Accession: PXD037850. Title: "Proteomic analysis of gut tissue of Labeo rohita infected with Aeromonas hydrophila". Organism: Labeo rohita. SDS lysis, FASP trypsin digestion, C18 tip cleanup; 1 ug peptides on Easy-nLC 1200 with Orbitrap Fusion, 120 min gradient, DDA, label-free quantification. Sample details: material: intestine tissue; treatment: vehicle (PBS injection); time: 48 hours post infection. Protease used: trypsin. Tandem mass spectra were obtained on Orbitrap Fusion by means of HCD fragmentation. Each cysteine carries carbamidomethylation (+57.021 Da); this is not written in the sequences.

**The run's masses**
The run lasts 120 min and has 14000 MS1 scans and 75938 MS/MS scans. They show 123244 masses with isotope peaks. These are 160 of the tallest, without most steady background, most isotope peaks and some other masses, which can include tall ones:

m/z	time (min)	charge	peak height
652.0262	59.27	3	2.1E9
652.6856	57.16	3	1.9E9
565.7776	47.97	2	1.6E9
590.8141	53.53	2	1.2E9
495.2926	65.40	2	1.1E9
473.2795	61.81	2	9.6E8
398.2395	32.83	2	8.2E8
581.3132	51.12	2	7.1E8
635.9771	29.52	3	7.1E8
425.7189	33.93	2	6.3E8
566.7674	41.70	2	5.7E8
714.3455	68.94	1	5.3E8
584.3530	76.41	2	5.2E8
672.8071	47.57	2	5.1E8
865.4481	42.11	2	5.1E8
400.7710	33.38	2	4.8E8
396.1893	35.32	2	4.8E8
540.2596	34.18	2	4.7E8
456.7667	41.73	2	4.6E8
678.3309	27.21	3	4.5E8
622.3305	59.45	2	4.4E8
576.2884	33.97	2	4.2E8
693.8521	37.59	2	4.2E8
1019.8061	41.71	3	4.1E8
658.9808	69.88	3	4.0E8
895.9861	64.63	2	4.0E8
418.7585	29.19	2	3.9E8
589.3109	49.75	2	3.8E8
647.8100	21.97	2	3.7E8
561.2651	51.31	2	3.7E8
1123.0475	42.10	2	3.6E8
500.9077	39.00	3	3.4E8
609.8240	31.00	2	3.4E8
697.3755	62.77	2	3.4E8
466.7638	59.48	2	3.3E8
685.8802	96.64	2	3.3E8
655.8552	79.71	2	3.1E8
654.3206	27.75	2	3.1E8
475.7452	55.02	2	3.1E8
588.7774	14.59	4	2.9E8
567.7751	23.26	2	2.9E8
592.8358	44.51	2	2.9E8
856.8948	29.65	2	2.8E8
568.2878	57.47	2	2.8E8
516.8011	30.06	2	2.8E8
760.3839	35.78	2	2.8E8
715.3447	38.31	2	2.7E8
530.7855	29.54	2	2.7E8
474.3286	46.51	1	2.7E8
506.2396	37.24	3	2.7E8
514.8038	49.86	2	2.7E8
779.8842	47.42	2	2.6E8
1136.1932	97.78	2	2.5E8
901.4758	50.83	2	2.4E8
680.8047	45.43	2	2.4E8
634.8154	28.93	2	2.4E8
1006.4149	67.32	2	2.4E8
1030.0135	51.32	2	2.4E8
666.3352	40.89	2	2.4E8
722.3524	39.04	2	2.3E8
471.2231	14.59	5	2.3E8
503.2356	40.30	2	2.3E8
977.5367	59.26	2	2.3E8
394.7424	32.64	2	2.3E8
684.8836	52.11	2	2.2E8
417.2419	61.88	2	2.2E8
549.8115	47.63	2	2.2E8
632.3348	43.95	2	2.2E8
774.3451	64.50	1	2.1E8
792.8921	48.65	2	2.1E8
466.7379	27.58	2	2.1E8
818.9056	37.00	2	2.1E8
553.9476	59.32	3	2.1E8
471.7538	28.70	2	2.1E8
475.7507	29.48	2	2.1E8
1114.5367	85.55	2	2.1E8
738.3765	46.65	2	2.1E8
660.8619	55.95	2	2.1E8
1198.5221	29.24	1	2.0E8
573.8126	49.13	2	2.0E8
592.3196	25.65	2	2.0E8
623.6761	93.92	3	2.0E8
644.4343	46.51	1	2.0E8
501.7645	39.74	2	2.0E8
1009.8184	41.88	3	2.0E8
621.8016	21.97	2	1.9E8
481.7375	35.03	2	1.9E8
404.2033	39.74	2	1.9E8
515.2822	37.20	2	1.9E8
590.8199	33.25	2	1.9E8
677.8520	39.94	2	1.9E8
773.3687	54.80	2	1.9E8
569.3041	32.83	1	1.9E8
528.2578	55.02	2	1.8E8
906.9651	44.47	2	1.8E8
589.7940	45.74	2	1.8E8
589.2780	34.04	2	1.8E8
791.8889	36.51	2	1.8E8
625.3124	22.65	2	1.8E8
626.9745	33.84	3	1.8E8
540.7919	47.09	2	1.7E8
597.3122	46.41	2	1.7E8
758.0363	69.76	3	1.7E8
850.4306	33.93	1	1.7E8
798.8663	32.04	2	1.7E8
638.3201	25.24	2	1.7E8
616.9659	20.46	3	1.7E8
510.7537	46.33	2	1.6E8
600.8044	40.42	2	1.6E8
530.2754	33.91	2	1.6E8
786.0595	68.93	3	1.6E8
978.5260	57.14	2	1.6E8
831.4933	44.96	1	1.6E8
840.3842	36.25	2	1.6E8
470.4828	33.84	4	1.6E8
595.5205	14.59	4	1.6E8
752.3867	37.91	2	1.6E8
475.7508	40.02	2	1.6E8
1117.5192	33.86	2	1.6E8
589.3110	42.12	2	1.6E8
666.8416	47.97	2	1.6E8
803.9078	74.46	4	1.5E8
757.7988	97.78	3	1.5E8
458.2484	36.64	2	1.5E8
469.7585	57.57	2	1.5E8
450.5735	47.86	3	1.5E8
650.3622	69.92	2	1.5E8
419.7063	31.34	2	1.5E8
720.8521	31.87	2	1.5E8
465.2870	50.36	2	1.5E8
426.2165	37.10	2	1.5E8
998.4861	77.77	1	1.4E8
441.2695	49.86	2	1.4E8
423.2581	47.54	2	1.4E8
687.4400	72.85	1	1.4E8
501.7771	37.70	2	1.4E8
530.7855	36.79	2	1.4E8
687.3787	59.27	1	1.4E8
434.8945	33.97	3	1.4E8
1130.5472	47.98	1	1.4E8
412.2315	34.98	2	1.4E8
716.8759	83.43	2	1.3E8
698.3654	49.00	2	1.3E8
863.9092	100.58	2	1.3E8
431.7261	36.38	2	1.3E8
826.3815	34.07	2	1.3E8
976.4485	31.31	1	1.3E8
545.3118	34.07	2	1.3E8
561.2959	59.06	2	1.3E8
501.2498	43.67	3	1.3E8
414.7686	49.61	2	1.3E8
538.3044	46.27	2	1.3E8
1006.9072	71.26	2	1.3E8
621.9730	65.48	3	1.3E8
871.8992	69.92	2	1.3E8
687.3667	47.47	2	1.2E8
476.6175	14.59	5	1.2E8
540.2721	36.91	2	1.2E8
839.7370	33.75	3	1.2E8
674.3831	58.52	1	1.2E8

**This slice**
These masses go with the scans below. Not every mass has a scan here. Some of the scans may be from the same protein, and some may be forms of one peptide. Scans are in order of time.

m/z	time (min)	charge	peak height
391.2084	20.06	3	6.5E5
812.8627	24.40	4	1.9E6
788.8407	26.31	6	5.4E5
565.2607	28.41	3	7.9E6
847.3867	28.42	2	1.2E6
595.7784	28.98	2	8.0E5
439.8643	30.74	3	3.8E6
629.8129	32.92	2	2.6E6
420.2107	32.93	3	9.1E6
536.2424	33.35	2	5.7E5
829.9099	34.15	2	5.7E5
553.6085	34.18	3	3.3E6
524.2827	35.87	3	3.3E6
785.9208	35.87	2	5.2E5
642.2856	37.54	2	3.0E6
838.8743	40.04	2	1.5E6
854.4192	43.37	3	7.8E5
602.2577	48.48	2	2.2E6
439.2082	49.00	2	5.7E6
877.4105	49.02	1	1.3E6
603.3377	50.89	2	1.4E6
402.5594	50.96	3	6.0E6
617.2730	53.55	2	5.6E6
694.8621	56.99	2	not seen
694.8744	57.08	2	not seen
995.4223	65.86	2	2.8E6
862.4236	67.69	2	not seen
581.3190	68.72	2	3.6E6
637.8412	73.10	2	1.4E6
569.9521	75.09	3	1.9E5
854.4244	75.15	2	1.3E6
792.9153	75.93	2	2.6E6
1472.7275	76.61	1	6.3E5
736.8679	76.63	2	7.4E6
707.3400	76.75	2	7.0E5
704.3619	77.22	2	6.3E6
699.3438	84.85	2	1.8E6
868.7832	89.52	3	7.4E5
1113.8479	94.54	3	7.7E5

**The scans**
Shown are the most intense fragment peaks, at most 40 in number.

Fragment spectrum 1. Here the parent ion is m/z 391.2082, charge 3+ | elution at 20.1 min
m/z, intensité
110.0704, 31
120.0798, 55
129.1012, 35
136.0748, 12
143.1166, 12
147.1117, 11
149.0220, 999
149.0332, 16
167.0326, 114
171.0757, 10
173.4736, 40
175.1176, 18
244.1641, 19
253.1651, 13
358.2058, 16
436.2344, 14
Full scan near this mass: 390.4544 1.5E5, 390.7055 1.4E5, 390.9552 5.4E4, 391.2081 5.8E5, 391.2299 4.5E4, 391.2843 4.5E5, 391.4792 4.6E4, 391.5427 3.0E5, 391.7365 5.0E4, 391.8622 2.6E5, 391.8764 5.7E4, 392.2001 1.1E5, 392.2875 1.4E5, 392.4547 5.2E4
Ion assignments: no ion series assigned
Assignment: no peptide assigned

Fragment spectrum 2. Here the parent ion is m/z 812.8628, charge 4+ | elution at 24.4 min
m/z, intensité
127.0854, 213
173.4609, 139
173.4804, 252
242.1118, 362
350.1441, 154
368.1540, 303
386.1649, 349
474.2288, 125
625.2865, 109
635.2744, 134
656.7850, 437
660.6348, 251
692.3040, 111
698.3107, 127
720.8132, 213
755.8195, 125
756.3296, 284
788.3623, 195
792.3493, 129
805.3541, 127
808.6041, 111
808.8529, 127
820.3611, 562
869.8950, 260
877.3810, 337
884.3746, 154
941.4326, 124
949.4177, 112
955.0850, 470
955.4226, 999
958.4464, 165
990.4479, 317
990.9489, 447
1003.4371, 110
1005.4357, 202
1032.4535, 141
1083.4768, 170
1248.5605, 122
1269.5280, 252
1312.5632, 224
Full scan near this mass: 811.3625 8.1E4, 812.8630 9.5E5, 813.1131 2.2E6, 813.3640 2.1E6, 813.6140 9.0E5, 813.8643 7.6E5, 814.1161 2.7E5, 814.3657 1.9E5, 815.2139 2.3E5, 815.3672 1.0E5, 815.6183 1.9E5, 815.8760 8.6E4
Ion assignments: no ion series assigned
Assignment: unassigned

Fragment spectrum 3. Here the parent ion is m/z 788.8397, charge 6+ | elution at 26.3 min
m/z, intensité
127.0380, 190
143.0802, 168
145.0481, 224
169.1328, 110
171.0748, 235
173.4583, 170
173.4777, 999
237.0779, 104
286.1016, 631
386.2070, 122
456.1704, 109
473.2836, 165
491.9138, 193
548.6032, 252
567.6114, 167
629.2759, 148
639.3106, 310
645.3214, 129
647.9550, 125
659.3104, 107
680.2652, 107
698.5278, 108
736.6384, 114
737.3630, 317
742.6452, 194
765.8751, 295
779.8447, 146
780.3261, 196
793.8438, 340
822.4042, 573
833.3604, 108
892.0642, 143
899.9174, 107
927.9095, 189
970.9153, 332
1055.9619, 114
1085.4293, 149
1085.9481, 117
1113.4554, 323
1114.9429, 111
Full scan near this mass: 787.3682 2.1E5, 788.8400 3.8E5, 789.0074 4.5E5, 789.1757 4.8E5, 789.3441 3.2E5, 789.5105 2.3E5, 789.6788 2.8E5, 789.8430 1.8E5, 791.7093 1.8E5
Ion assignments: no ion series assigned
Assignment: no peptide assigned

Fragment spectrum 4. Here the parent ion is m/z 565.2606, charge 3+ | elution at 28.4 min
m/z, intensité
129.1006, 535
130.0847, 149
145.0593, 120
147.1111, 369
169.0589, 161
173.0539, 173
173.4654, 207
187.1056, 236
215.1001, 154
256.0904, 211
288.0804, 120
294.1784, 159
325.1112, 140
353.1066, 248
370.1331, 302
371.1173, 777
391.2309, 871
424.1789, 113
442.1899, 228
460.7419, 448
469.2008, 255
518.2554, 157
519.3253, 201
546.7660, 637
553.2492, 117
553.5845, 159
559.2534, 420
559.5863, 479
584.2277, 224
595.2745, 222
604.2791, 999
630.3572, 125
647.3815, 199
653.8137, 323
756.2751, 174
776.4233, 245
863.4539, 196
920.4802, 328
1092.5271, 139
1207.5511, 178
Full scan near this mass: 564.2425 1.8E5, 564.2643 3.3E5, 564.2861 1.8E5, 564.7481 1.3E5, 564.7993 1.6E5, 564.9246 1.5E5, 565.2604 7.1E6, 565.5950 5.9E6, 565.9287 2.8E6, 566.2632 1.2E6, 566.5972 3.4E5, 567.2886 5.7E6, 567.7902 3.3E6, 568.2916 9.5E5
Ion assignments:
147.1111	y1 +K
294.1784	y2 +F
391.2309	y3 +P
519.3253	y4 +K
647.3815	y5 +Q
776.4233	y6 +E
863.4539	y7 +S
920.4802	y8 +G
460.7419	y8 2+
518.2554	y9 2+ +D
1092.5271	y10 +G
546.7660	y10 2+
1207.5511	y11 +D
604.2791	y11 2+
653.8137	y12 2+ +V
129.1006	y1-H2O
130.0847	y1-NH3
630.3572	y5-NH3
595.2745	y11-H2O 2+
169.0589	b2-NH3
256.0904	b3-NH3
370.1331	b4-H2O
371.1173	b4-NH3
469.2008	b5-H2O
584.2277	b6-H2O
756.2751	b8-H2O
559.2534	prec-H2O 3+
559.5863	prec-NH3 3+
145.0593	internal GS
173.0539	internal DG
187.1056	internal DV-CO
215.1001	internal DV
288.0804	internal DGD
Assignment: QGSDVDGDGSEQKPFK
Match confidence: near certain
Not ruled out: none
Source protein: Asparagine--tRNA ligase, cytoplasmic (ROHU_030033, A0A498M1S6)

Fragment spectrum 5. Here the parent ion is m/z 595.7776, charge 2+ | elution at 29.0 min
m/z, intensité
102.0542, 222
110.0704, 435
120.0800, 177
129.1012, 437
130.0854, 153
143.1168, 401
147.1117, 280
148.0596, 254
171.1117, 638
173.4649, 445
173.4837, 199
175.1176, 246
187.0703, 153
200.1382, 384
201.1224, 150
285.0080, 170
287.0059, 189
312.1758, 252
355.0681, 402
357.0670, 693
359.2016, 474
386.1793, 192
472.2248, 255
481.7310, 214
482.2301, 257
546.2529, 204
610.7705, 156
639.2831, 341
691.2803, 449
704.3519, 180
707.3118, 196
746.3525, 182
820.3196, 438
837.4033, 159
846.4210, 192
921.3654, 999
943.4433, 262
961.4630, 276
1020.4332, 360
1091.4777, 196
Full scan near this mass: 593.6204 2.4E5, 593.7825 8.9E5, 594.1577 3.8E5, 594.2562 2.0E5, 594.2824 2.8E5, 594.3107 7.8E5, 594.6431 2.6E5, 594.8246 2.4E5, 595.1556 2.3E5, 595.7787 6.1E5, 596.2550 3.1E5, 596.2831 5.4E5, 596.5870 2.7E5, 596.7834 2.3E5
Ion assignments:
175.1176	y1 +R
359.2016	y3 +PS
691.2803	y6 +GCD
820.3196	y7 +E
921.3654	y8 +T
1020.4332	y9 +V
1091.4777	y10 +A
171.1117	b2 +VA
143.1168	a2
102.0542	Imm-E
Assignment: VAVTEGCDPSR
Match confidence: near certain
Not ruled out: none
Source protein: Filamin-C-like isoform X1 (ROHU_008769, A0A498MEP5)

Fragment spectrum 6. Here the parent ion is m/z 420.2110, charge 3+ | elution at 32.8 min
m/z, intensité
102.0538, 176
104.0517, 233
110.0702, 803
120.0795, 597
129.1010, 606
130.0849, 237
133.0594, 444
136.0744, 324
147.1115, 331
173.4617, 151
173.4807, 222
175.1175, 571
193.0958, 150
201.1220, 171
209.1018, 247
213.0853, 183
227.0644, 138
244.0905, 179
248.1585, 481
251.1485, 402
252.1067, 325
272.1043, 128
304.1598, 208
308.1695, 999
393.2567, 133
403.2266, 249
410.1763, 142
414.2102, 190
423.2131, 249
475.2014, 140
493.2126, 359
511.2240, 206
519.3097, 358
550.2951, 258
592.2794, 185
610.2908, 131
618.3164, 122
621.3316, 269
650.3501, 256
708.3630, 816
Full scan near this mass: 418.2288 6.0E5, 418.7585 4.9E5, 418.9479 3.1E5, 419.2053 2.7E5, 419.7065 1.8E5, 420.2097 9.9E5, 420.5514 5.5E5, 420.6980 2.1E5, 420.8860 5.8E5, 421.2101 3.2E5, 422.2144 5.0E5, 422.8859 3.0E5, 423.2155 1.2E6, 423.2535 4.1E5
Ion assignments:
175.1175	y1 +R
304.1598	y2 +E
403.2266	y3 +V
550.2951	y4 +F
621.3316	y5 +A
708.3630	y6 +S
423.2131	y7 2+ +H
244.0905	b2 +DQ
227.0644	b2-NH3
308.1695	internal VAH
102.0538	Imm-E
110.0702	Imm-H
120.0795	Imm-F
Assignment: DQVAHSAFVER
Match confidence: near certain
Not ruled out: none
Source protein: Heat shock protein HSP 90-beta (H4Q32_015193, A0ABQ8LNT0)
Likely co-fragmented peptide: NHGTTVMSAITK/3 at m/z 420.55, with y1 147.1115, y2 248.1585, b2 252.1067, b4 410.1763, b5 511.2240, y5 519.3097, b6 610.2908, y6 650.3501

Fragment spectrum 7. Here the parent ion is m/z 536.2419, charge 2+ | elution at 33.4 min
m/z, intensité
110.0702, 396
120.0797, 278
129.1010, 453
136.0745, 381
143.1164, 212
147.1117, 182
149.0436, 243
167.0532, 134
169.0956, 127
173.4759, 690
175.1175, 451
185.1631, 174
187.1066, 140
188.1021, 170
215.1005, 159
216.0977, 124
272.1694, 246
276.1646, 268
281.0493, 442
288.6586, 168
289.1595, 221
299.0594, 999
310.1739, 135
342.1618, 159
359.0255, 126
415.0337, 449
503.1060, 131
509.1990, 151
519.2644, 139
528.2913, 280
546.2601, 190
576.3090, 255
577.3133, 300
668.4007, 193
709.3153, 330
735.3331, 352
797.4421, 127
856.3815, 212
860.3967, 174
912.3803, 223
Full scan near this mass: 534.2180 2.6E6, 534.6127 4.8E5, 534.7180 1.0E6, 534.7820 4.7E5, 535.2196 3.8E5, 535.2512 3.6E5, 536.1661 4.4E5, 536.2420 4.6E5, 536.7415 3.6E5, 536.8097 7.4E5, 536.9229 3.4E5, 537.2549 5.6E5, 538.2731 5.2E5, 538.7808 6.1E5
Ion assignments:
147.1117	y1 +K
509.1990	y4 +DCS
709.3153	y6 +TV
856.3815	y7 +F
216.0977	b2 +NT
129.1010	y1-H2O
188.1021	a2
120.0797	Imm-F
Assignment: NTFTVDCSK
Match confidence: near certain
Not ruled out: none
Source protein: Filamin-C-like isoform X1 (ROHU_008769, A0A498MEP5)

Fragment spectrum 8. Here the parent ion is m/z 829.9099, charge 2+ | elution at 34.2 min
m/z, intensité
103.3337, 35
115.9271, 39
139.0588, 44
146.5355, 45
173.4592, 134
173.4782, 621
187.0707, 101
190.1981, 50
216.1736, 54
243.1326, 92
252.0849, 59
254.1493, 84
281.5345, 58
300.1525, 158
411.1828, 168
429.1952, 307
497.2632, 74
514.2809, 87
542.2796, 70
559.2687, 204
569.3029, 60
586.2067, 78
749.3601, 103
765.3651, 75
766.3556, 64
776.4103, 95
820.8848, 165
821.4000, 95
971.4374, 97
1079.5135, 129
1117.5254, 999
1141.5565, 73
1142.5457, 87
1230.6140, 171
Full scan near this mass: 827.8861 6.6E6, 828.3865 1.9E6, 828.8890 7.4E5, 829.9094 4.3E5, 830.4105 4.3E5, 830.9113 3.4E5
Ion assignments:
776.4103	y6
1117.5254	y9 +PED
559.2687	y9 2+
1230.6140	y10 +L
187.0707	b2 +EG
300.1525	b3 +L
429.1952	b4 +E
542.2796	b5 +L
411.1828	b4-H2O
514.2809	a5
243.1326	internal LE
Assignment: EGLELPEDEDEKKK
Match confidence: very likely
Not ruled out: none
Source protein: Heat shock protein HSP 90-beta (H4Q32_015193, A0ABQ8LNT0)

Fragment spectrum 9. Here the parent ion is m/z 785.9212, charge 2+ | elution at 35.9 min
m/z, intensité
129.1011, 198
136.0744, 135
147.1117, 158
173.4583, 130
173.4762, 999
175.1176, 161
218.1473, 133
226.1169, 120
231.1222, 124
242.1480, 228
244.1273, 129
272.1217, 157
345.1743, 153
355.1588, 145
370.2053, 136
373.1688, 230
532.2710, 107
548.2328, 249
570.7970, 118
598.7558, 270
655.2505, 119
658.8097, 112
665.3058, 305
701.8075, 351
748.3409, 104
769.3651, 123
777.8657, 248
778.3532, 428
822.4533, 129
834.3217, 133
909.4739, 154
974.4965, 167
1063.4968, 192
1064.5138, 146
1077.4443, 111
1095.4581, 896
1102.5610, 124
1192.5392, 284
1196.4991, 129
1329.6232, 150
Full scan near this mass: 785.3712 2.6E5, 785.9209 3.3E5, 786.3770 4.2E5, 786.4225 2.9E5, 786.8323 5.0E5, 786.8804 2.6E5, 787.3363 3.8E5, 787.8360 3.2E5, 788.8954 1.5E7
Ion assignments:
147.1117	y1 +K
218.1473	y2 +A
974.4965	y8
1102.5610	y9 +Q
242.1480	b2 +LQ
370.2053	b3 +Q
129.1011	y1-H2O
136.0744	Imm-Y
Assignment: LQQVQHYTNQLAK
Match confidence: very likely
Not ruled out: none
Source protein: Syntaxin-12 (H4Q32_005791, A0ABQ8LPG3)
Likely co-fragmented peptide: NKHEAMITDLEDR/2 at m/z 786.38, with y1 175.1176, y4 532.2710, y6 748.3409, y9 1063.4968, y10 1192.5392

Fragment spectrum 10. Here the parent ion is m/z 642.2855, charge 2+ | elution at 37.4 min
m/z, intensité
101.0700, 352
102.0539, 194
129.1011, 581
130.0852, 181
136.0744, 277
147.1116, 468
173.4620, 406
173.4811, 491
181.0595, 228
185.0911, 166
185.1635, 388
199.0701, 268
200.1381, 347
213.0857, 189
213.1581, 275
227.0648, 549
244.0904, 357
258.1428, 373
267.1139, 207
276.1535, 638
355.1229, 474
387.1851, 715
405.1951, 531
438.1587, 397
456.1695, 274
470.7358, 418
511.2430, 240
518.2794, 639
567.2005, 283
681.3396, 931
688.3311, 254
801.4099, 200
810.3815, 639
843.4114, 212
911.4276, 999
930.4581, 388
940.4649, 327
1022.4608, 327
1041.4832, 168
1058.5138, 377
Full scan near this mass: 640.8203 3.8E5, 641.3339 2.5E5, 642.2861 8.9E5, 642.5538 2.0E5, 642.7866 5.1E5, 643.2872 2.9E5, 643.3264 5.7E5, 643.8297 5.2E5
Ion assignments:
147.1116	y1 +K
276.1535	y2 +E
405.1951	y3 +E
518.2794	y4 +I
681.3396	y5 +Y
810.3815	y6 +E
911.4276	y7 +T
129.1011	y1-H2O
130.0852	y1-NH3
258.1428	y2-H2O
387.1851	y3-H2O
1022.4608	y8-NH3
511.2430	y8-H2O 2+
227.0648	b2-H2O
355.1229	b3-H2O
456.1695	b4-H2O
102.0539	a1
244.0904	internal DQ
101.0700	Imm-Q
136.0744	Imm-Y
Assignment: EDQTEYIEEK
Match confidence: near certain
Not ruled out: none
Source protein: Heat shock protein HSP 90-beta (H4Q32_015193, A0ABQ8LNT0)

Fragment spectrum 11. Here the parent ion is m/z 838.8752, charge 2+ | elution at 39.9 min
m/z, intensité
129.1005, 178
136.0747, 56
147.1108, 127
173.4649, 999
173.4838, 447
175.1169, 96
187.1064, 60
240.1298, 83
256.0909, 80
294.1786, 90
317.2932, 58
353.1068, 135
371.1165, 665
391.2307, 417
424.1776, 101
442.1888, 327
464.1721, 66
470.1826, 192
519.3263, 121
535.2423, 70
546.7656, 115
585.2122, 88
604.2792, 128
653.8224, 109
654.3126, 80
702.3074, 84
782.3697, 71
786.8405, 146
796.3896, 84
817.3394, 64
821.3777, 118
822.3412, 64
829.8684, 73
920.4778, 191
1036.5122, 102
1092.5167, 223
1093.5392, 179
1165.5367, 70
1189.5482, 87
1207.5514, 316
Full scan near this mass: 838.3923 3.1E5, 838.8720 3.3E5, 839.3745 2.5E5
Against scan 4, this peptide measures about 17.02 Da lighter. Recurring here: scan 4's y2, y3, y4, y8, y10, y10 2+, y11 and y11 2+.
Ion assignments:
147.1108	y1 +K
294.1786	y2 +F
391.2307	y3 +P
519.3263	y4 +K
920.4778	y8
1092.5167	y10 +GD
546.7656	y10 2+
1207.5514	y11 +D
604.2792	y11 2+
256.0909	b3 +[Gln->pyro-Glu]-QGS
371.1165	b4 +D
470.1826	b5 +V
585.2122	b6 +D
129.1005	y1-H2O
1189.5482	y11-H2O
353.1068	b4-H2O
442.1888	a5
829.8684	prec-H2O 2+
Assignment: [Gln->pyro-Glu]-QGSDVDGDGSEQKPFK
Match confidence: near certain
Not ruled out: none
Source protein: Asparagine--tRNA ligase, cytoplasmic (ROHU_030033, A0A498M1S6)

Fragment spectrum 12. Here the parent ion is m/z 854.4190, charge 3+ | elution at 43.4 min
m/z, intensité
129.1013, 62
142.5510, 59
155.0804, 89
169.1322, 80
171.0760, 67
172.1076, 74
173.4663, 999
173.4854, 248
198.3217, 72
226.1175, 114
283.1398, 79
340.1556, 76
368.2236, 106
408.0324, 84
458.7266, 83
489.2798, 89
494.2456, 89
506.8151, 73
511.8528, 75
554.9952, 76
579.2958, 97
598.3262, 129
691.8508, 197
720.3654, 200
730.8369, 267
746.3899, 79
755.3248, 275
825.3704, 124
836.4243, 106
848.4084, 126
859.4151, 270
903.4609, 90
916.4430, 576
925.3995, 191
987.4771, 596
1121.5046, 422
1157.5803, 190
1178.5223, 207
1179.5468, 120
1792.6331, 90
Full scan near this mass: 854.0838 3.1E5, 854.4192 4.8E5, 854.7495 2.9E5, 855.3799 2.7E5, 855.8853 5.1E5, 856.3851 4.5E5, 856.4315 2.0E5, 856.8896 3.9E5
Ion assignments: no ion series assigned
Assignment: none found

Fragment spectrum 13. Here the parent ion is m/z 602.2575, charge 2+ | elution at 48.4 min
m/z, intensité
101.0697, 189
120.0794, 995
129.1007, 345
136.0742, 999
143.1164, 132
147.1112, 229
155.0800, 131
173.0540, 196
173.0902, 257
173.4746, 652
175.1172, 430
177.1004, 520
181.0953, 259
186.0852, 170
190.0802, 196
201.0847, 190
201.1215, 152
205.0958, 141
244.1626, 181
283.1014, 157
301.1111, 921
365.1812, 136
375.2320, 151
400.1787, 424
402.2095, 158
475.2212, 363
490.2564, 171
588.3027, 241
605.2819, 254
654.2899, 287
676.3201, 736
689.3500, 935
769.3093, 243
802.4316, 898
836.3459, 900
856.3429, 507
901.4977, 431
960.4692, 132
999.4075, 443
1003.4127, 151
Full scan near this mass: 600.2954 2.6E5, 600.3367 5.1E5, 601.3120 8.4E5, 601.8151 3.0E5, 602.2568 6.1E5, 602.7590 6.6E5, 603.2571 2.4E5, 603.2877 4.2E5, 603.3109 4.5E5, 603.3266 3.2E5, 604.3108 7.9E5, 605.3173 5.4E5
Ion assignments:
147.1112	y1 +K
365.1812	y3 +SM
654.2899	y6 +GMT
769.3093	y7 +D
856.3429	y8 +S
1003.4127	y9 +F
201.0847	b2 +EA
129.1007	y1-H2O
173.0902	a2
120.0794	Imm-F
Assignment: EAFSDGMTSMK
Match confidence: near certain
Not ruled out: none
Source protein: Asparagine--tRNA ligase, cytoplasmic (ROHU_030033, A0A498M1S6)

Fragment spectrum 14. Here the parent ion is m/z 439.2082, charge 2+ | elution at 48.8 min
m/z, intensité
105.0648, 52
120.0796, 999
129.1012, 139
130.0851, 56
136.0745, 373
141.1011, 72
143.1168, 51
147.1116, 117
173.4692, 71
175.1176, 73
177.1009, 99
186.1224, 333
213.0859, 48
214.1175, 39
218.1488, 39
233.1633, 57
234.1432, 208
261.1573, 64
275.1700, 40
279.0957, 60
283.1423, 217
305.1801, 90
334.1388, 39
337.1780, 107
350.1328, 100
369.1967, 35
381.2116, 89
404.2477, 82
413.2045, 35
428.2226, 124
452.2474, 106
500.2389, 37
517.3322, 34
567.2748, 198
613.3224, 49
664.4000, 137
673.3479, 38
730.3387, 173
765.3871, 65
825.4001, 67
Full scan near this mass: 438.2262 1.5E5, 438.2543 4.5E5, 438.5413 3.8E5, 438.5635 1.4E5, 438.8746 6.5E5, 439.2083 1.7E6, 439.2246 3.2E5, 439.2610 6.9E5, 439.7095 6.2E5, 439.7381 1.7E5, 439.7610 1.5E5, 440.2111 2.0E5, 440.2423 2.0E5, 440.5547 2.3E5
Ion assignments:
147.1116	y1 +K
234.1432	y2 +S
381.2116	y3 +F
452.2474	y4 +A
567.2748	y5 +D
730.3387	y6 +Y
129.1012	y1-H2O
130.0851	y1-NH3
283.1423	a2
279.0957	internal YD
334.1388	internal DAF
350.1328	internal YDA
120.0796	Imm-F
136.0745	Imm-Y
Assignment: FYDAFSK
Match confidence: near certain
Not ruled out: none
Source protein: Heat shock protein HSP 90-beta (H4Q32_015193, A0ABQ8LNT0)

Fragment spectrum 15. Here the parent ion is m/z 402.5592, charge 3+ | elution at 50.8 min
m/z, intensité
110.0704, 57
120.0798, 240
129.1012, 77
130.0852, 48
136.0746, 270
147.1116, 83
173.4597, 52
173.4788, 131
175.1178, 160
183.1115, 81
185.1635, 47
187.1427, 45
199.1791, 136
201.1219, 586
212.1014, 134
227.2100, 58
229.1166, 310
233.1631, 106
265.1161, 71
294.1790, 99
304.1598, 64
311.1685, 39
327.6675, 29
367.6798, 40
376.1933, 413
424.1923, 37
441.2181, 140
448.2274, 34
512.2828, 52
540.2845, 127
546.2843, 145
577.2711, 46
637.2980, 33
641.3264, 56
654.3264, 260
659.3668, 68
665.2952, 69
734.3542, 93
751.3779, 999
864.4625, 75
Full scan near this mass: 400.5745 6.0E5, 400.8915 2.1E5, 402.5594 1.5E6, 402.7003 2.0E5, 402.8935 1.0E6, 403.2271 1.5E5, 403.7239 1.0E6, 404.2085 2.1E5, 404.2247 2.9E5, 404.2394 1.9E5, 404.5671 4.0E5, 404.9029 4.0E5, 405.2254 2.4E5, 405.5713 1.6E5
Ion assignments:
175.1178	y1 +R
304.1598	y2 +E
441.2181	y3 +H
540.2845	y4 +V
654.3264	y5 +N
327.6675	y5 2+
751.3779	y6 +P
376.1933	y6 2+
864.4625	y7 +I
229.1166	b2 +ID
424.1923	y3-NH3
637.2980	y5-NH3
734.3542	y6-NH3
367.6798	y6-NH3 2+
201.1219	a2
212.1014	internal PN
311.1685	internal PNV
448.2274	internal PNVH
577.2711	internal PNVHE
110.0704	Imm-H
Assignment: IDIIPNVHER
Match confidence: near certain
Not ruled out: none
Source protein: Heat shock protein HSP 90-beta (H4Q32_015193, A0ABQ8LNT0)

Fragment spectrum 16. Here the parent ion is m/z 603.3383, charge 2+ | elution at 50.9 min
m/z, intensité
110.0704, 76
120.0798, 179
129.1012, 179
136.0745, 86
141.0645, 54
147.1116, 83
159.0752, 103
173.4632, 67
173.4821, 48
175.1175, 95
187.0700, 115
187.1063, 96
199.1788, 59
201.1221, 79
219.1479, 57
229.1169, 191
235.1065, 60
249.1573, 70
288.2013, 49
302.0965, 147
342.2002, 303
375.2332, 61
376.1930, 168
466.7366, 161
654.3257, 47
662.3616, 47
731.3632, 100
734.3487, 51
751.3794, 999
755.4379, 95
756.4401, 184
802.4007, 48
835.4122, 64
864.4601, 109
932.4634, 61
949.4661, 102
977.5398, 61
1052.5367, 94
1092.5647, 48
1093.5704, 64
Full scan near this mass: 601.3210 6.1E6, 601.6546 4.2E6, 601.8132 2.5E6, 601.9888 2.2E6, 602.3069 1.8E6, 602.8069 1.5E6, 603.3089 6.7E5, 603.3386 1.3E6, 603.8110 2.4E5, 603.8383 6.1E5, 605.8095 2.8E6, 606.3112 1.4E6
The same neutral mass as scan 15, at another charge and at about the same time. The peaks in common include that scan's b2, y1, y5, y6, y6 2+ and y7.
Ion assignments:
175.1175	y1 +R
654.3257	y5
751.3794	y6 +P
376.1930	y6 2+
864.4601	y7 +I
977.5398	y8 +I
1092.5647	y9 +D
229.1169	b2 +ID
342.2002	b3 +I
734.3487	y6-NH3
201.1221	a2
110.0704	Imm-H
1093.5704	y9 M+1
Assignment: IDIIPNVHER
Match confidence: near certain
Not ruled out: none
Source protein: Heat shock protein HSP 90-beta (H4Q32_015193, A0ABQ8LNT0)

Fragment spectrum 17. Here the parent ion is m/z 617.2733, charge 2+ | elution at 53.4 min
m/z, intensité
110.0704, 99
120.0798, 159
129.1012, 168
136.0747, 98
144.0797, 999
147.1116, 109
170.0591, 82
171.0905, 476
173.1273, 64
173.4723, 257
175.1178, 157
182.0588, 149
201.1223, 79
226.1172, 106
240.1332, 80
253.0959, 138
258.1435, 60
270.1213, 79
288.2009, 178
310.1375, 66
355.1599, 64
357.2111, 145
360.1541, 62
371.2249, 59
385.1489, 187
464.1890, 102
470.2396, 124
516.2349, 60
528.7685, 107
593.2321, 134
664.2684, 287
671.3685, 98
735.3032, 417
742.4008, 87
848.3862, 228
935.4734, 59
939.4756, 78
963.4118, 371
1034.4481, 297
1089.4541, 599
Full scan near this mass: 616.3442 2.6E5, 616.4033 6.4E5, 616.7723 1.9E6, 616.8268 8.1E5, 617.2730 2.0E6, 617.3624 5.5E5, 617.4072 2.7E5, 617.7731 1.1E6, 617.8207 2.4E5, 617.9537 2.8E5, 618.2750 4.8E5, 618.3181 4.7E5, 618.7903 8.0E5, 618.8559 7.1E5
Ion assignments: no ion series assigned
Assignment: not identified

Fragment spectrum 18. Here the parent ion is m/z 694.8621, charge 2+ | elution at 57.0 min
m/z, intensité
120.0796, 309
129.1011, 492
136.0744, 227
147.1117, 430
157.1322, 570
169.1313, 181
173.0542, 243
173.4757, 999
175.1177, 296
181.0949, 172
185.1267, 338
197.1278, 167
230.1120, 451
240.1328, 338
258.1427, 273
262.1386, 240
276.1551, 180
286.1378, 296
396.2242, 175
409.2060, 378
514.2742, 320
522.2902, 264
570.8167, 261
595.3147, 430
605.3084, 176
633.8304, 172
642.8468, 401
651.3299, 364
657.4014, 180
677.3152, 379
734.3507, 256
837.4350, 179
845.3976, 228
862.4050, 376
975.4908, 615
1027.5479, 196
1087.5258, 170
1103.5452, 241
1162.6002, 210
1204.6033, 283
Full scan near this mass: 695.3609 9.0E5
Ion assignments:
147.1117	y1 +K
276.1551	y2 +E
605.3084	y5 +TLD
734.3507	y6 +E
862.4050	y7 +Q
975.4908	y8 +L
1103.5452	y9 +Q
1204.6033	y10 +T
185.1267	b2 +AL
129.1011	y1-H2O
258.1427	y2-H2O
396.2242	b4-H2O
157.1322	a2
Assignment: ALTQLQETLDEK
Match confidence: very likely
Not ruled out: none
Source protein: PIH1 domain-containing 2-like isoform X1 (ROHU_036389, A0A498N0I8)

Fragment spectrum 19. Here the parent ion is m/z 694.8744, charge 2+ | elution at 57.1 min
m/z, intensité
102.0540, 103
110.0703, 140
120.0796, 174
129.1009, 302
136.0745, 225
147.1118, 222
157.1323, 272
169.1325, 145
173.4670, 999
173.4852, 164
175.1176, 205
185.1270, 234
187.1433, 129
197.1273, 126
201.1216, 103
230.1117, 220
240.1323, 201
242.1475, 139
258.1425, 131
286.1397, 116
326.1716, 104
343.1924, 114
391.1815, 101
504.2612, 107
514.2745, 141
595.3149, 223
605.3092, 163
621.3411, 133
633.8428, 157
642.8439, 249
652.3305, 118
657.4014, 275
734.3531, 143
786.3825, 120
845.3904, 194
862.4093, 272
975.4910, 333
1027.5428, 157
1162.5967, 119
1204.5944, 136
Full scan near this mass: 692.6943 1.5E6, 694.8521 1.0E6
Same precursor as scan 18 and at about the same time. Recurring here: scan 18's b2, y1, y5, y6, y7, y8 and y10.
Ion assignments:
147.1118	y1 +K
391.1815	y3 +DE
504.2612	y4 +L
605.3092	y5 +T
734.3531	y6 +E
862.4093	y7 +Q
975.4910	y8 +L
1204.5944	y10 +TQ
185.1270	b2 +AL
129.1009	y1-H2O
258.1425	y2-H2O
157.1323	a2
343.1924	internal LTQ
102.0540	Imm-E
Assignment: ALTQLQETLDEK
Match confidence: very likely
Not ruled out: none
Source protein: PIH1 domain-containing 2-like isoform X1 (ROHU_036389, A0A498N0I8)

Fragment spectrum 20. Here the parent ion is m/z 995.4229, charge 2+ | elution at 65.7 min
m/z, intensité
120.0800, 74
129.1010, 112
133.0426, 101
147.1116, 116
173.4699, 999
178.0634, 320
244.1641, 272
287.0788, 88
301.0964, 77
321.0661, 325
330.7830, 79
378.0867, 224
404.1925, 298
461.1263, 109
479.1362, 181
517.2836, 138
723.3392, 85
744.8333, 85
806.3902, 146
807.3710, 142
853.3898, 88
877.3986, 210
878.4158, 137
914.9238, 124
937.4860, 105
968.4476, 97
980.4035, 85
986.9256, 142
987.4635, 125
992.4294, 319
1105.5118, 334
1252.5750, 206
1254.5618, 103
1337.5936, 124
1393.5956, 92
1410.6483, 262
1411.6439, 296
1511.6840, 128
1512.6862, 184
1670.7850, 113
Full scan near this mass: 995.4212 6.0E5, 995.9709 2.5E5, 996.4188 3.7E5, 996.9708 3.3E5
Ion assignments:
147.1116	y1 +K
244.1641	y2 +P
404.1925	y3 +C
877.3986	y8
992.4294	y9 +D
1105.5118	y10 +L
1252.5750	y11 +F
1410.6483	y13 +GT
1511.6840	y14 +T
321.0661	b2 +CC
378.0867	b3 +G
479.1362	b4 +T
129.1010	y1-H2O
461.1263	b4-H2O
133.0426	a1
120.0800	Imm-F
1411.6439	y13 M+1
1512.6862	y14 M+1
Assignment: CCGTTGTFLDASSDICPK
Match confidence: near certain
Not ruled out: none
Source protein: Tetraspanin (H4Q32_021903, A0ABQ8MRV4)

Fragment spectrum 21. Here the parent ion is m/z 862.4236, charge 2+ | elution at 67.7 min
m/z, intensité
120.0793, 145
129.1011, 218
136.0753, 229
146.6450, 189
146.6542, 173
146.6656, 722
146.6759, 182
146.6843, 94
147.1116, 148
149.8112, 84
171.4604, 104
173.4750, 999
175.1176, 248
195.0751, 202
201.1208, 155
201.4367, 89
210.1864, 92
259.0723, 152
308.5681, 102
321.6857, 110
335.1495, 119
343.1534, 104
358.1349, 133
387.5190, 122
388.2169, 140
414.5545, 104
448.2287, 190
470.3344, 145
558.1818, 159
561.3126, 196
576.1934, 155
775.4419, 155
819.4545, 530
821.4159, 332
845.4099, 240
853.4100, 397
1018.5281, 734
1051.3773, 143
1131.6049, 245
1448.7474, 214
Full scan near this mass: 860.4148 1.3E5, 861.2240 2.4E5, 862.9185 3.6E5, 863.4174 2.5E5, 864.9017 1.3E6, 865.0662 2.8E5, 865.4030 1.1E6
Ion assignments:
175.1176	y1 +R
335.1495	y2 +C
448.2287	y3 +L
561.3126	y4 +L
775.4419	y6 +TI
1018.5281	y8 +NE
1131.6049	y9 +I
1448.7474	y12 +TDT
259.0723	b2-NH3
576.1934	b5-NH3
853.4100	prec-H2O 2+
Assignment: QM[Oxidation]TDTINETILLCR
Match confidence: near certain
Not ruled out: none
Source protein: Asparagine--tRNA ligase, cytoplasmic (ROHU_030033, A0A498M1S6)

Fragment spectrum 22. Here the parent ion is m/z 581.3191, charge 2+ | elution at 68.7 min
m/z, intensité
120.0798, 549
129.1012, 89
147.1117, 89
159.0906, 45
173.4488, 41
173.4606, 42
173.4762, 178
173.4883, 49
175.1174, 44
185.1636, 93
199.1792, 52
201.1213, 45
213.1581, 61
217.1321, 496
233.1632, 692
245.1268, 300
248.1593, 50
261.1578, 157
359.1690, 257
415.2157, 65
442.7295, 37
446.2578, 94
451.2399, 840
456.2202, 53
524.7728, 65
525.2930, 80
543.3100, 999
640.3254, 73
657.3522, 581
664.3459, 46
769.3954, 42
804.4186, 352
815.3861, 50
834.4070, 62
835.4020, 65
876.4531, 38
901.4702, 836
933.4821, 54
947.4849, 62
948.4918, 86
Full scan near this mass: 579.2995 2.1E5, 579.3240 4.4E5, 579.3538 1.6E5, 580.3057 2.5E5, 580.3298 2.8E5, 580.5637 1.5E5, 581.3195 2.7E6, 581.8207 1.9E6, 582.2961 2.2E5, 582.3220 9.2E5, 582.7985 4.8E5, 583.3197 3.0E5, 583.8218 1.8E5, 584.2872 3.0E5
Ion assignments:
147.1117	y1 +K
248.1593	y2 +T
446.2578	y4 +PT
543.3100	y5 +P
657.3522	y6 +N
804.4186	y7 +F
901.4702	y8 +P
451.2399	y8 2+
524.7728	y9 2+ +F
261.1578	b2 +LF
129.1012	y1-H2O
640.3254	y6-NH3
442.7295	y8-NH3 2+
233.1632	a2
217.1321	internal FP-CO
245.1268	internal FP
359.1690	internal PFN
456.2202	internal PFNP
120.0798	Imm-F
Assignment: LFPFNPPTTK
Match confidence: near certain
Not ruled out: none
Source protein: Asparagine--tRNA ligase, cytoplasmic (ROHU_030033, A0A498M1S6)

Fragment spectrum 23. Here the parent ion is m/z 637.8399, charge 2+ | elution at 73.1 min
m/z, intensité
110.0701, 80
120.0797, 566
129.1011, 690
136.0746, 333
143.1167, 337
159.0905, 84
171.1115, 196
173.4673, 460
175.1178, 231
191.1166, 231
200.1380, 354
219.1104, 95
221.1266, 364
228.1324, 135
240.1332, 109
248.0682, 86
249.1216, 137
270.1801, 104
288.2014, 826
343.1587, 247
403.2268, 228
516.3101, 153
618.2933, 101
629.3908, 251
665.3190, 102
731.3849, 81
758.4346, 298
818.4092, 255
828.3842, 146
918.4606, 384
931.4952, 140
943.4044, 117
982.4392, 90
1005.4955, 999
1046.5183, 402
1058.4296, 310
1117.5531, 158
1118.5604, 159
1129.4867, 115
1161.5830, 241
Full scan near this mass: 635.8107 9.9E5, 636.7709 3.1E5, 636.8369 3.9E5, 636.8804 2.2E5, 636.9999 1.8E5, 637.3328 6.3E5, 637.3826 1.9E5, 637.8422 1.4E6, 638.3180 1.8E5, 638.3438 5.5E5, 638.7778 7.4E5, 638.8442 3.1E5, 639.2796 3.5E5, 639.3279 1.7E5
Ion assignments:
175.1178	y1 +R
288.2014	y2 +L
403.2268	y3 +D
516.3101	y4 +I
629.3908	y5 +L
758.4346	y6 +E
918.4606	y7 +C
1005.4955	y8 +S
1161.5830	y10 +GV
171.1115	b2 +LG
270.1801	b3 +V
143.1167	a2
248.0682	internal SC
Assignment: LGVSCELIDLR
Match confidence: near certain
Not ruled out: none
Source protein: 2-oxoisovalerate dehydrogenase subunit beta, mitochondrial (ROHU_027887, A0A498ME07)
Likely co-fragmented peptide: FADDYFDDIR/2 at m/z 638.78, with b2 219.1104, y5 665.3190, y6 828.3842, y7 943.4044, y8 1058.4296

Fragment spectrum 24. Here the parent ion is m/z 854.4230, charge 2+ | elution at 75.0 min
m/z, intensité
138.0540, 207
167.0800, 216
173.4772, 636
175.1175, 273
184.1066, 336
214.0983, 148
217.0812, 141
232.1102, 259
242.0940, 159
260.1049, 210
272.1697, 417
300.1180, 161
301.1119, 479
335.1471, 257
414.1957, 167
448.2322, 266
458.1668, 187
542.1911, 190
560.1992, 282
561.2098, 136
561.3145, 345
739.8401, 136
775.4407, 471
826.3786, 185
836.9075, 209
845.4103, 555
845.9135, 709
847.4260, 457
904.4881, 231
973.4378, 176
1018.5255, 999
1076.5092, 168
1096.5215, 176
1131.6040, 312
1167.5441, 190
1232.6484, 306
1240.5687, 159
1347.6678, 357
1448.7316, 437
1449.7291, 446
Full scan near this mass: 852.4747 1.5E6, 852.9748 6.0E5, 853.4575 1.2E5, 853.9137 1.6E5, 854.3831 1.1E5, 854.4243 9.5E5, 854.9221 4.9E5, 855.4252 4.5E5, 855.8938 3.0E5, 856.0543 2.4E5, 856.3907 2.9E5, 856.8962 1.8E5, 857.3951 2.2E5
Relative to scan 21, this peptide measures about 16.00 Da lighter. The peaks in common include scan 21's y1, y2, y3, y4, y6, y8, y9 and y12.
Ion assignments:
175.1175	y1 +R
335.1471	y2 +C
448.2322	y3 +L
561.3145	y4 +L
775.4407	y6 +TI
904.4881	y7 +E
1018.5255	y8 +N
1131.6040	y9 +I
1232.6484	y10 +T
1347.6678	y11 +D
1448.7316	y12 +T
260.1049	b2 +QM
242.0940	b2-H2O
458.1668	b4-H2O
560.1992	b5-NH3
232.1102	a2
845.4103	prec-H2O 2+
845.9135	prec-NH3 2+
217.0812	internal TD
1449.7291	y12 M+1
Assignment: QMTDTINETILLCR
Match confidence: near certain
Not ruled out: none
Source protein: Asparagine--tRNA ligase, cytoplasmic (ROHU_030033, A0A498M1S6)

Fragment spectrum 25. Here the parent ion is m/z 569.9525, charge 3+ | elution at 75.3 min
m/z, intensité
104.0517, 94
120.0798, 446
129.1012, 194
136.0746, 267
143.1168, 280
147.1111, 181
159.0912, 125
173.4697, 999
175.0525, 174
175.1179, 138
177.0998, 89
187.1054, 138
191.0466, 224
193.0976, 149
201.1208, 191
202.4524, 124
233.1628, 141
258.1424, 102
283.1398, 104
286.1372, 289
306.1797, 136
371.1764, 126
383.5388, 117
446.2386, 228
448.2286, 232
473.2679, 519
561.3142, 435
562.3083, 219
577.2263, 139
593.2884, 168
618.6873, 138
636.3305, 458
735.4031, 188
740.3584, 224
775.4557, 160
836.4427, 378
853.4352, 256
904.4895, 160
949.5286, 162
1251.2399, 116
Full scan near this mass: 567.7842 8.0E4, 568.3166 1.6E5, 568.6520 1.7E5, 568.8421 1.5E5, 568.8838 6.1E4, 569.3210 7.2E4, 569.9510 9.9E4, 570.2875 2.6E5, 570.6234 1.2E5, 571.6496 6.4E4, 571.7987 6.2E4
Same neutral mass as scan 24, at another charge and at about the same time. The peaks in common include that scan's y1, y3, y4 and y7.
Ion assignments:
175.1179	y1 +R
448.2286	y3 +LC
561.3142	y4 +L
904.4895	y7 +ETI
577.2263	b5
104.0517	Imm-M
Assignment: QMTDTINETILLCR
Match confidence: very likely
Not ruled out: none
Source protein: Asparagine--tRNA ligase, cytoplasmic (ROHU_030033, A0A498M1S6)

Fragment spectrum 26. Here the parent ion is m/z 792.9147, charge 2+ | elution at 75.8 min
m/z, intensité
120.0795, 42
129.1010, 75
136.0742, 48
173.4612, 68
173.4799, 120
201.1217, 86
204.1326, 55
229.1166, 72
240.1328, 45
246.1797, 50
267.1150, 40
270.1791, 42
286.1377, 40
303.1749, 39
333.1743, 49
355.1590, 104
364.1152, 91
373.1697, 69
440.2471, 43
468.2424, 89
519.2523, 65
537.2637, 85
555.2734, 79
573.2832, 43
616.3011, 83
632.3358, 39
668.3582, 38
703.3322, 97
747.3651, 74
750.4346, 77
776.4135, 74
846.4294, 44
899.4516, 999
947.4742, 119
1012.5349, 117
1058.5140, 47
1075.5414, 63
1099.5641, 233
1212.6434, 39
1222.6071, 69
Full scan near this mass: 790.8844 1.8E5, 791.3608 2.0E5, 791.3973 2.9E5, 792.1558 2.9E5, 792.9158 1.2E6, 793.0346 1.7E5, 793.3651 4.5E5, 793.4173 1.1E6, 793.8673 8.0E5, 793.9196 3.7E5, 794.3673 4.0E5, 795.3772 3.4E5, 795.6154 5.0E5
Ion assignments:
303.1749	y2 +QR
519.2523	y4 +SE
616.3011	y5 +P
703.3322	y6 +S
899.4516	y8 +PV
1012.5349	y9 +L
1099.5641	y10 +S
1212.6434	y11 +L
229.1166	b2 +DL
286.1377	b3 +G
373.1697	b4 +S
573.2832	b6 +LS
355.1590	b4-H2O
468.2424	b5-H2O
555.2734	b6-H2O
668.3582	b7-H2O
201.1217	a2
Assignment: DLGSLSLPVSPSEQR
Match confidence: near certain
Not ruled out: none
Source protein: Syntaxin-12 (H4Q32_005791, A0ABQ8LPG3)
Likely co-fragmented peptide: TDM[Oxidation]FQTVDLWEGK/2 at m/z 793.37, with y2 204.1326, y3 333.1743, b3 364.1152, y5 632.3358, y6 747.3651, y7 846.4294, y8 947.4742, y9 1075.5414, y10 1222.6071

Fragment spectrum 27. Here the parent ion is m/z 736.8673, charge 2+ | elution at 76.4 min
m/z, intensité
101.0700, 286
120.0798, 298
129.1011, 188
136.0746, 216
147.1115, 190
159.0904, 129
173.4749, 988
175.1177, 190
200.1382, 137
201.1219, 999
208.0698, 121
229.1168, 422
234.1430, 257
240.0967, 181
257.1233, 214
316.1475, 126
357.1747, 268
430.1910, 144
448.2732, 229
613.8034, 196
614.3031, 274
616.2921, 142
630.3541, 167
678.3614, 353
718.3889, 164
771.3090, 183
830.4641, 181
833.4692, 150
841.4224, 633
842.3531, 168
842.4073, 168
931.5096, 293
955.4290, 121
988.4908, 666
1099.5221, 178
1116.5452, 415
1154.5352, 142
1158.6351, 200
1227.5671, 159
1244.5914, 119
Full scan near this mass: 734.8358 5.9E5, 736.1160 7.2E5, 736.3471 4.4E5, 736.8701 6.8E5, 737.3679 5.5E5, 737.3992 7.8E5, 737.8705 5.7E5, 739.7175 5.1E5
Ion assignments:
147.1115	y1 +K
234.1430	y2 +S
448.2732	y4 +TL
678.3614	y6 +TE
841.4224	y7 +Y
988.4908	y8 +F
1116.5452	y9 +Q
229.1168	b2 +DL
357.1747	b3 +Q
129.1011	y1-H2O
1099.5221	y9-NH3
613.8034	y10-H2O 2+
201.1219	a2
257.1233	internal QQ
101.0700	Imm-Q
120.0798	Imm-F
136.0746	Imm-Y
614.3031	y10-H2O 2+ M+1
Assignment: DLQQFYTETLSK
Match confidence: near certain
Not ruled out: none
Source protein: Tetraspanin (H4Q32_021903, A0ABQ8MRV4)

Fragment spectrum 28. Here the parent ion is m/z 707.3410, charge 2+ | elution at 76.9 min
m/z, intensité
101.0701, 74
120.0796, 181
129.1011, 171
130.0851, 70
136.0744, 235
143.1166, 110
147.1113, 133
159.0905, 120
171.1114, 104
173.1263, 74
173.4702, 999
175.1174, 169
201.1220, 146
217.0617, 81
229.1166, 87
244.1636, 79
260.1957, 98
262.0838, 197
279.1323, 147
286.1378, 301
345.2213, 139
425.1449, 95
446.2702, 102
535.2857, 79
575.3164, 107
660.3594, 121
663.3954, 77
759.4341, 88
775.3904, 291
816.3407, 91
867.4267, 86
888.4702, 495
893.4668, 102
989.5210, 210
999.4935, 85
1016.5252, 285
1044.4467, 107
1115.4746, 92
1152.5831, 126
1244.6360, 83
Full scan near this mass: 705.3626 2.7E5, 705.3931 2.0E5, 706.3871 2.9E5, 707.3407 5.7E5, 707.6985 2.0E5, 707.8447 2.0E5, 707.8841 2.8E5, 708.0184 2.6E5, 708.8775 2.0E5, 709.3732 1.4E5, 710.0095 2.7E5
Ion assignments:
147.1113	y1 +K
260.1957	y2 +L
446.2702	y3 +W
575.3164	y4 +E
759.4341	y6 +AI
888.4702	y7 +E
989.5210	y8 +T
1152.5831	y9 +Y
262.0838	b2 +M[Oxidation]N
425.1449	b3 +Y
129.1011	y1-H2O
130.0851	y1-NH3
136.0744	Imm-Y
159.0905	Imm-W
Assignment: M[Oxidation]NYTEAIEWLK
Match confidence: near certain
Not ruled out: none
Source protein: Asparagine--tRNA ligase, cytoplasmic (ROHU_030033, A0A498M1S6)
Likely co-fragmented peptide: VADLQLDLSDGLR/2 at m/z 707.88, with b2 171.1114, y1 175.1174, b3 286.1378, y3 345.2213, y6 660.3594, y7 775.3904, y9 1016.5252, y11 1244.6360

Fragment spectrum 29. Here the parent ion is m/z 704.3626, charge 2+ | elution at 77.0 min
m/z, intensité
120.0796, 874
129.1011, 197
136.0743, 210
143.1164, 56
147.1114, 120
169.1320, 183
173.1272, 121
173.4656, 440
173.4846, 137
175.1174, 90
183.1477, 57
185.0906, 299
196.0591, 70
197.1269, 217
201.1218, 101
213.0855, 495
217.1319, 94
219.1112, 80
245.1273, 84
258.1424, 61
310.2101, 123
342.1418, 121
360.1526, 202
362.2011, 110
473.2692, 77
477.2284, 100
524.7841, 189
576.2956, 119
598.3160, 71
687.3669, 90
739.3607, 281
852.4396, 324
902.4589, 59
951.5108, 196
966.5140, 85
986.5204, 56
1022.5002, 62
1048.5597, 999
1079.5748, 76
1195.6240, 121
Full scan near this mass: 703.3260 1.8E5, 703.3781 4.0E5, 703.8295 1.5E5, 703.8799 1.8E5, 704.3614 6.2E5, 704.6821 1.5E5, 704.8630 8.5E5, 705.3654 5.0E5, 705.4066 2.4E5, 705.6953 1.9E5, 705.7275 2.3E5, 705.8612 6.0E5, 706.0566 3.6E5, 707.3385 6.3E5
Ion assignments:
147.1114	y1 +K
362.2011	y3 +SQ
477.2284	y4 +D
576.2956	y5 +V
739.3607	y6 +Y
852.4396	y7 +I
951.5108	y8 +V
1048.5597	y9 +P
524.7841	y9 2+
1195.6240	y10 +F
598.3160	y10 2+
213.0855	b2 +DP
360.1526	b3 +F
129.1011	y1-H2O
258.1424	y2-NH3
342.1418	b3-H2O
185.0906	a2
169.1320	internal PV-CO
197.1269	internal PV
217.1319	internal PF-CO
245.1273	internal PF
310.2101	internal PVI
473.2692	internal PVIY
687.3669	internal PVIYVD
120.0796	Imm-F
136.0743	Imm-Y
Assignment: DPFPVIYVDSQK
Match confidence: near certain
Not ruled out: none
Source protein: Asparagine--tRNA ligase, cytoplasmic (ROHU_030033, A0A498M1S6)

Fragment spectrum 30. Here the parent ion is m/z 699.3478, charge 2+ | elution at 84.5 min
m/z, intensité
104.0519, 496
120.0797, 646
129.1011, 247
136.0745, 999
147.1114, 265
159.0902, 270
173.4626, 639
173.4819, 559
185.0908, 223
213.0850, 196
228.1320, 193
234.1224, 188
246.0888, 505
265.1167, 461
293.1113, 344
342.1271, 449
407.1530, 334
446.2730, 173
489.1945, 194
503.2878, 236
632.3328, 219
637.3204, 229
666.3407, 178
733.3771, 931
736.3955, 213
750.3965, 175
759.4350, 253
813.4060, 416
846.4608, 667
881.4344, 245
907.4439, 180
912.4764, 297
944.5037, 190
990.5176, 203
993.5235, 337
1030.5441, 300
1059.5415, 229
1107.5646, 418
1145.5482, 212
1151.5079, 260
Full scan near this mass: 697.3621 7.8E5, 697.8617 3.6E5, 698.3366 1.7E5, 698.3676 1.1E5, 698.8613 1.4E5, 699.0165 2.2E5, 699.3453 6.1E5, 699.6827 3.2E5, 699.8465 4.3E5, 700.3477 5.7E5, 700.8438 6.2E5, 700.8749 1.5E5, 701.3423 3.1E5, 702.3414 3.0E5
Relative to scan 28, this peptide measures about 15.99 Da lighter. Shared peaks include scan 28's y1, y3 and y6.
Ion assignments:
147.1114	y1 +K
446.2730	y3 +WL
759.4350	y6 +AIE
246.0888	b2 +MN
129.1011	y1-H2O
104.0519	Imm-M
136.0745	Imm-Y
159.0902	Imm-W
Assignment: MNYTEAIEWLK
Match confidence: very likely
Not ruled out: none
Source protein: Asparagine--tRNA ligase, cytoplasmic (ROHU_030033, A0A498M1S6)

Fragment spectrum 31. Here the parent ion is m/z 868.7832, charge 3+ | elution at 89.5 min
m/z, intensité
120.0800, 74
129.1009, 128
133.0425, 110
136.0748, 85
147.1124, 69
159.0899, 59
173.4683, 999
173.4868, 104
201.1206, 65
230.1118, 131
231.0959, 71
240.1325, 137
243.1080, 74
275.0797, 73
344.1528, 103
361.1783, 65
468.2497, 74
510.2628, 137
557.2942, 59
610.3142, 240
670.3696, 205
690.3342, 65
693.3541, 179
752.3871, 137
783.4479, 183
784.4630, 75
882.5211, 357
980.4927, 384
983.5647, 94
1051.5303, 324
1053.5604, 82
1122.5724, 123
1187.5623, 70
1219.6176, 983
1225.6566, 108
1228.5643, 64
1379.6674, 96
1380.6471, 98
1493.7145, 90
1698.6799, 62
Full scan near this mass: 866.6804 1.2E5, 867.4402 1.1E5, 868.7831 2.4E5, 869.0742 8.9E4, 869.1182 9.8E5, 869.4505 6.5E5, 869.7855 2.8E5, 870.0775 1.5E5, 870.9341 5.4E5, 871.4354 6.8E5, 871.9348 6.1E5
Ion assignments:
510.2628	y4
752.3871	y6 +EI
980.4927	y8 +ID
1051.5303	y9 +A
1122.5724	y10 +A
1219.6176	y11 +P
610.3142	y11 2+
1379.6674	y12 +C
690.3342	y12 2+
1493.7145	y13 +N
557.2942	b5
670.3696	b6 +I
783.4479	b7 +L
882.5211	b8 +V
983.5647	b9 +T
1225.6566	b11 +QN
693.3541	b12 2+ +C
240.1325	b2-H2O
201.1206	internal VT
230.1118	internal TQ
243.1080	internal QN
275.0797	internal NC
344.1528	internal TQN
120.0800	Imm-F
133.0425	Imm-C(cam)
Assignment: KEGLEILVTQNCPAAIDEIFTSR
Match confidence: near certain
Not ruled out: none
Source protein: Tetraspanin (H4Q32_021903, A0ABQ8MRV4)

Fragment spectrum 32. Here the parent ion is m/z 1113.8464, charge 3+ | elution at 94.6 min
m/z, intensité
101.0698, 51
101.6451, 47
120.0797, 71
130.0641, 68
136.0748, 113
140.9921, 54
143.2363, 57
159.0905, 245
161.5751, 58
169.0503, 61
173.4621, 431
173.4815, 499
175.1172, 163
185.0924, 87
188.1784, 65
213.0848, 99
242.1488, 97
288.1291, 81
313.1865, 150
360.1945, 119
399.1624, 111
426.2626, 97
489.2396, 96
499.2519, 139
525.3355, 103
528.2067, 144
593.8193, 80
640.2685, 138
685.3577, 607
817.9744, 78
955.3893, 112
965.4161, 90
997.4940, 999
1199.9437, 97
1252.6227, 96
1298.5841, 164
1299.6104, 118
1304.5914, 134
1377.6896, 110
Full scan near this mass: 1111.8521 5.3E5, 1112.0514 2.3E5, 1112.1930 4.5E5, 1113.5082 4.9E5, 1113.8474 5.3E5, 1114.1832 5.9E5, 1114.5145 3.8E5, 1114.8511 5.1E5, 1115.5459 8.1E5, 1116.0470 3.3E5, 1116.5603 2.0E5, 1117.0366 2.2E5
Ion assignments:
175.1172	y1 +R
360.1945	y3 +NA
489.2396	y4 +E
685.3577	y6 +PV
997.4940	y9 +PSQ
499.2519	y9 2+
1298.5841	y11 +WD
242.1488	b3 +ALG
313.1865	b4 +A
426.2626	b5 +L
525.3355	b6 +V
1252.6227	b13
213.0848	internal PD
288.1291	internal TW
399.1624	internal PDW
528.2067	internal PDWE
640.2685	internal PGLCPD
101.0698	Imm-Q
159.0905	Imm-W
Assignment: ALGALVDNCAPGLCPDWETWDPSQPVENAR isolated at M+1
Match confidence: very likely
Not ruled out: none
Source protein: Filamin-C-like isoform X1 (ROHU_008769, A0A498MEP5)

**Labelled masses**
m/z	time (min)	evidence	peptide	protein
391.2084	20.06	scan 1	unknown	-
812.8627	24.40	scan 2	unknown	-
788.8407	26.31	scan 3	unknown	-
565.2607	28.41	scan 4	QGSDVDGDGSEQKPFK	Asparagine--tRNA ligase, cytoplasmic (A0A498M1S6)
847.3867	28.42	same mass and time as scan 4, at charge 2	QGSDVDGDGSEQKPFK	Asparagine--tRNA ligase, cytoplasmic (A0A498M1S6)
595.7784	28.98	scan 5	VAVTEGCDPSR	Filamin-C-like isoform X1 (A0A498MEP5)
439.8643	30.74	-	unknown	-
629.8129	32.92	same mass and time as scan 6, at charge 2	DQVAHSAFVER	Heat shock protein HSP 90-beta (A0ABQ8LNT0)
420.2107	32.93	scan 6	DQVAHSAFVER	Heat shock protein HSP 90-beta (A0ABQ8LNT0)
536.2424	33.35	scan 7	NTFTVDCSK	Filamin-C-like isoform X1 (A0A498MEP5)
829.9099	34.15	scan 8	EGLELPEDEDEKKK	Heat shock protein HSP 90-beta (A0ABQ8LNT0)
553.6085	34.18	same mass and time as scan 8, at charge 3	EGLELPEDEDEKKK	Heat shock protein HSP 90-beta (A0ABQ8LNT0)
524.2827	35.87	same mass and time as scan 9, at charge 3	LQQVQHYTNQLAK	Syntaxin-12 (A0ABQ8LPG3)
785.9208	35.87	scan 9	LQQVQHYTNQLAK	Syntaxin-12 (A0ABQ8LPG3)
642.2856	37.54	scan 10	EDQTEYIEEK	Heat shock protein HSP 90-beta (A0ABQ8LNT0)
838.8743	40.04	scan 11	[Gln->pyro-Glu]-QGSDVDGDGSEQKPFK	Asparagine--tRNA ligase, cytoplasmic (A0A498M1S6)
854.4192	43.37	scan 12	unknown	-
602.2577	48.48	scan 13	EAFSDGMTSMK	Asparagine--tRNA ligase, cytoplasmic (A0A498M1S6)
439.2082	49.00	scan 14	FYDAFSK	Heat shock protein HSP 90-beta (A0ABQ8LNT0)
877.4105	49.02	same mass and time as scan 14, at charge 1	FYDAFSK	Heat shock protein HSP 90-beta (A0ABQ8LNT0)
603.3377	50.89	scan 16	IDIIPNVHER	Heat shock protein HSP 90-beta (A0ABQ8LNT0)
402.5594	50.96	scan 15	IDIIPNVHER	Heat shock protein HSP 90-beta (A0ABQ8LNT0)
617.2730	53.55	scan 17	unknown	-
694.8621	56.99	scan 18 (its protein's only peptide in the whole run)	ALTQLQETLDEK	PIH1 domain-containing 2-like isoform X1 (A0A498N0I8) (rests on one peptide)
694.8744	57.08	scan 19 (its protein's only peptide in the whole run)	ALTQLQETLDEK	PIH1 domain-containing 2-like isoform X1 (A0A498N0I8) (rests on one peptide)
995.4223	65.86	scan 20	CCGTTGTFLDASSDICPK	Tetraspanin (A0ABQ8MRV4)
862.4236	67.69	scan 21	QM[Oxidation]TDTINETILLCR	Asparagine--tRNA ligase, cytoplasmic (A0A498M1S6)
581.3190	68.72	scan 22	LFPFNPPTTK	Asparagine--tRNA ligase, cytoplasmic (A0A498M1S6)
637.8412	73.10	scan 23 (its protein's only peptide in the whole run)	LGVSCELIDLR	2-oxoisovalerate dehydrogenase subunit beta, mitochondrial (A0A498ME07) (rests on one peptide)
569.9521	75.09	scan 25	QMTDTINETILLCR	Asparagine--tRNA ligase, cytoplasmic (A0A498M1S6)
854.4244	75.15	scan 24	QMTDTINETILLCR	Asparagine--tRNA ligase, cytoplasmic (A0A498M1S6)
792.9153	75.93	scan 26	DLGSLSLPVSPSEQR	Syntaxin-12 (A0ABQ8LPG3)
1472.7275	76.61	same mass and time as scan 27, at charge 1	DLQQFYTETLSK	Tetraspanin (A0ABQ8MRV4)
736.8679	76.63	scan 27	DLQQFYTETLSK	Tetraspanin (A0ABQ8MRV4)
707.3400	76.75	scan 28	M[Oxidation]NYTEAIEWLK	Asparagine--tRNA ligase, cytoplasmic (A0A498M1S6)
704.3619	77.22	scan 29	DPFPVIYVDSQK	Asparagine--tRNA ligase, cytoplasmic (A0A498M1S6)
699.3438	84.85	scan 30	MNYTEAIEWLK	Asparagine--tRNA ligase, cytoplasmic (A0A498M1S6)
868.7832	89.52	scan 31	KEGLEILVTQNCPAAIDEIFTSR	Tetraspanin (A0ABQ8MRV4)
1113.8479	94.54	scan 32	ALGALVDNCAPGLCPDWETWDPSQPVENAR isolated at M+1	Filamin-C-like isoform X1 (A0A498MEP5)

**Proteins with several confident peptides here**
- Scans 4, 11, 13, 21, 22, 24, 25, 28, 29 and 30: 6 peptides of Asparagine--tRNA ligase, cytoplasmic (ROHU_030033, A0A498M1S6). These scans cover residues 144-154, 180-189, 199-214, 226-237, 556-566 and 591-604 of its 713 residues.
- Scans 5, 7 and 32: 3 peptides of Filamin-C-like isoform X1 (ROHU_008769, A0A498MEP5). These scans cover residues 673-702, 1866-1876 and 3155-3163 of its 3226 residues.
- Scans 6, 8, 10, 14, 15 and 16: 5 peptides of Heat shock protein HSP 90-beta (H4Q32_015193, A0ABQ8LNT0). These scans cover residues 72-81, 186-195, 427-433, 490-500 and 537-550 of its 724 residues.
- Scans 9 and 26: 2 peptides of Syntaxin-12 (H4Q32_005791, A0ABQ8LPG3). These scans cover residues 92-104 and 112-126 of its 292 residues.
- Scans 20, 27 and 31: 3 peptides of Tetraspanin (H4Q32_021903, A0ABQ8MRV4). These scans cover residues 109-120 and 142-182 of its 219 residues.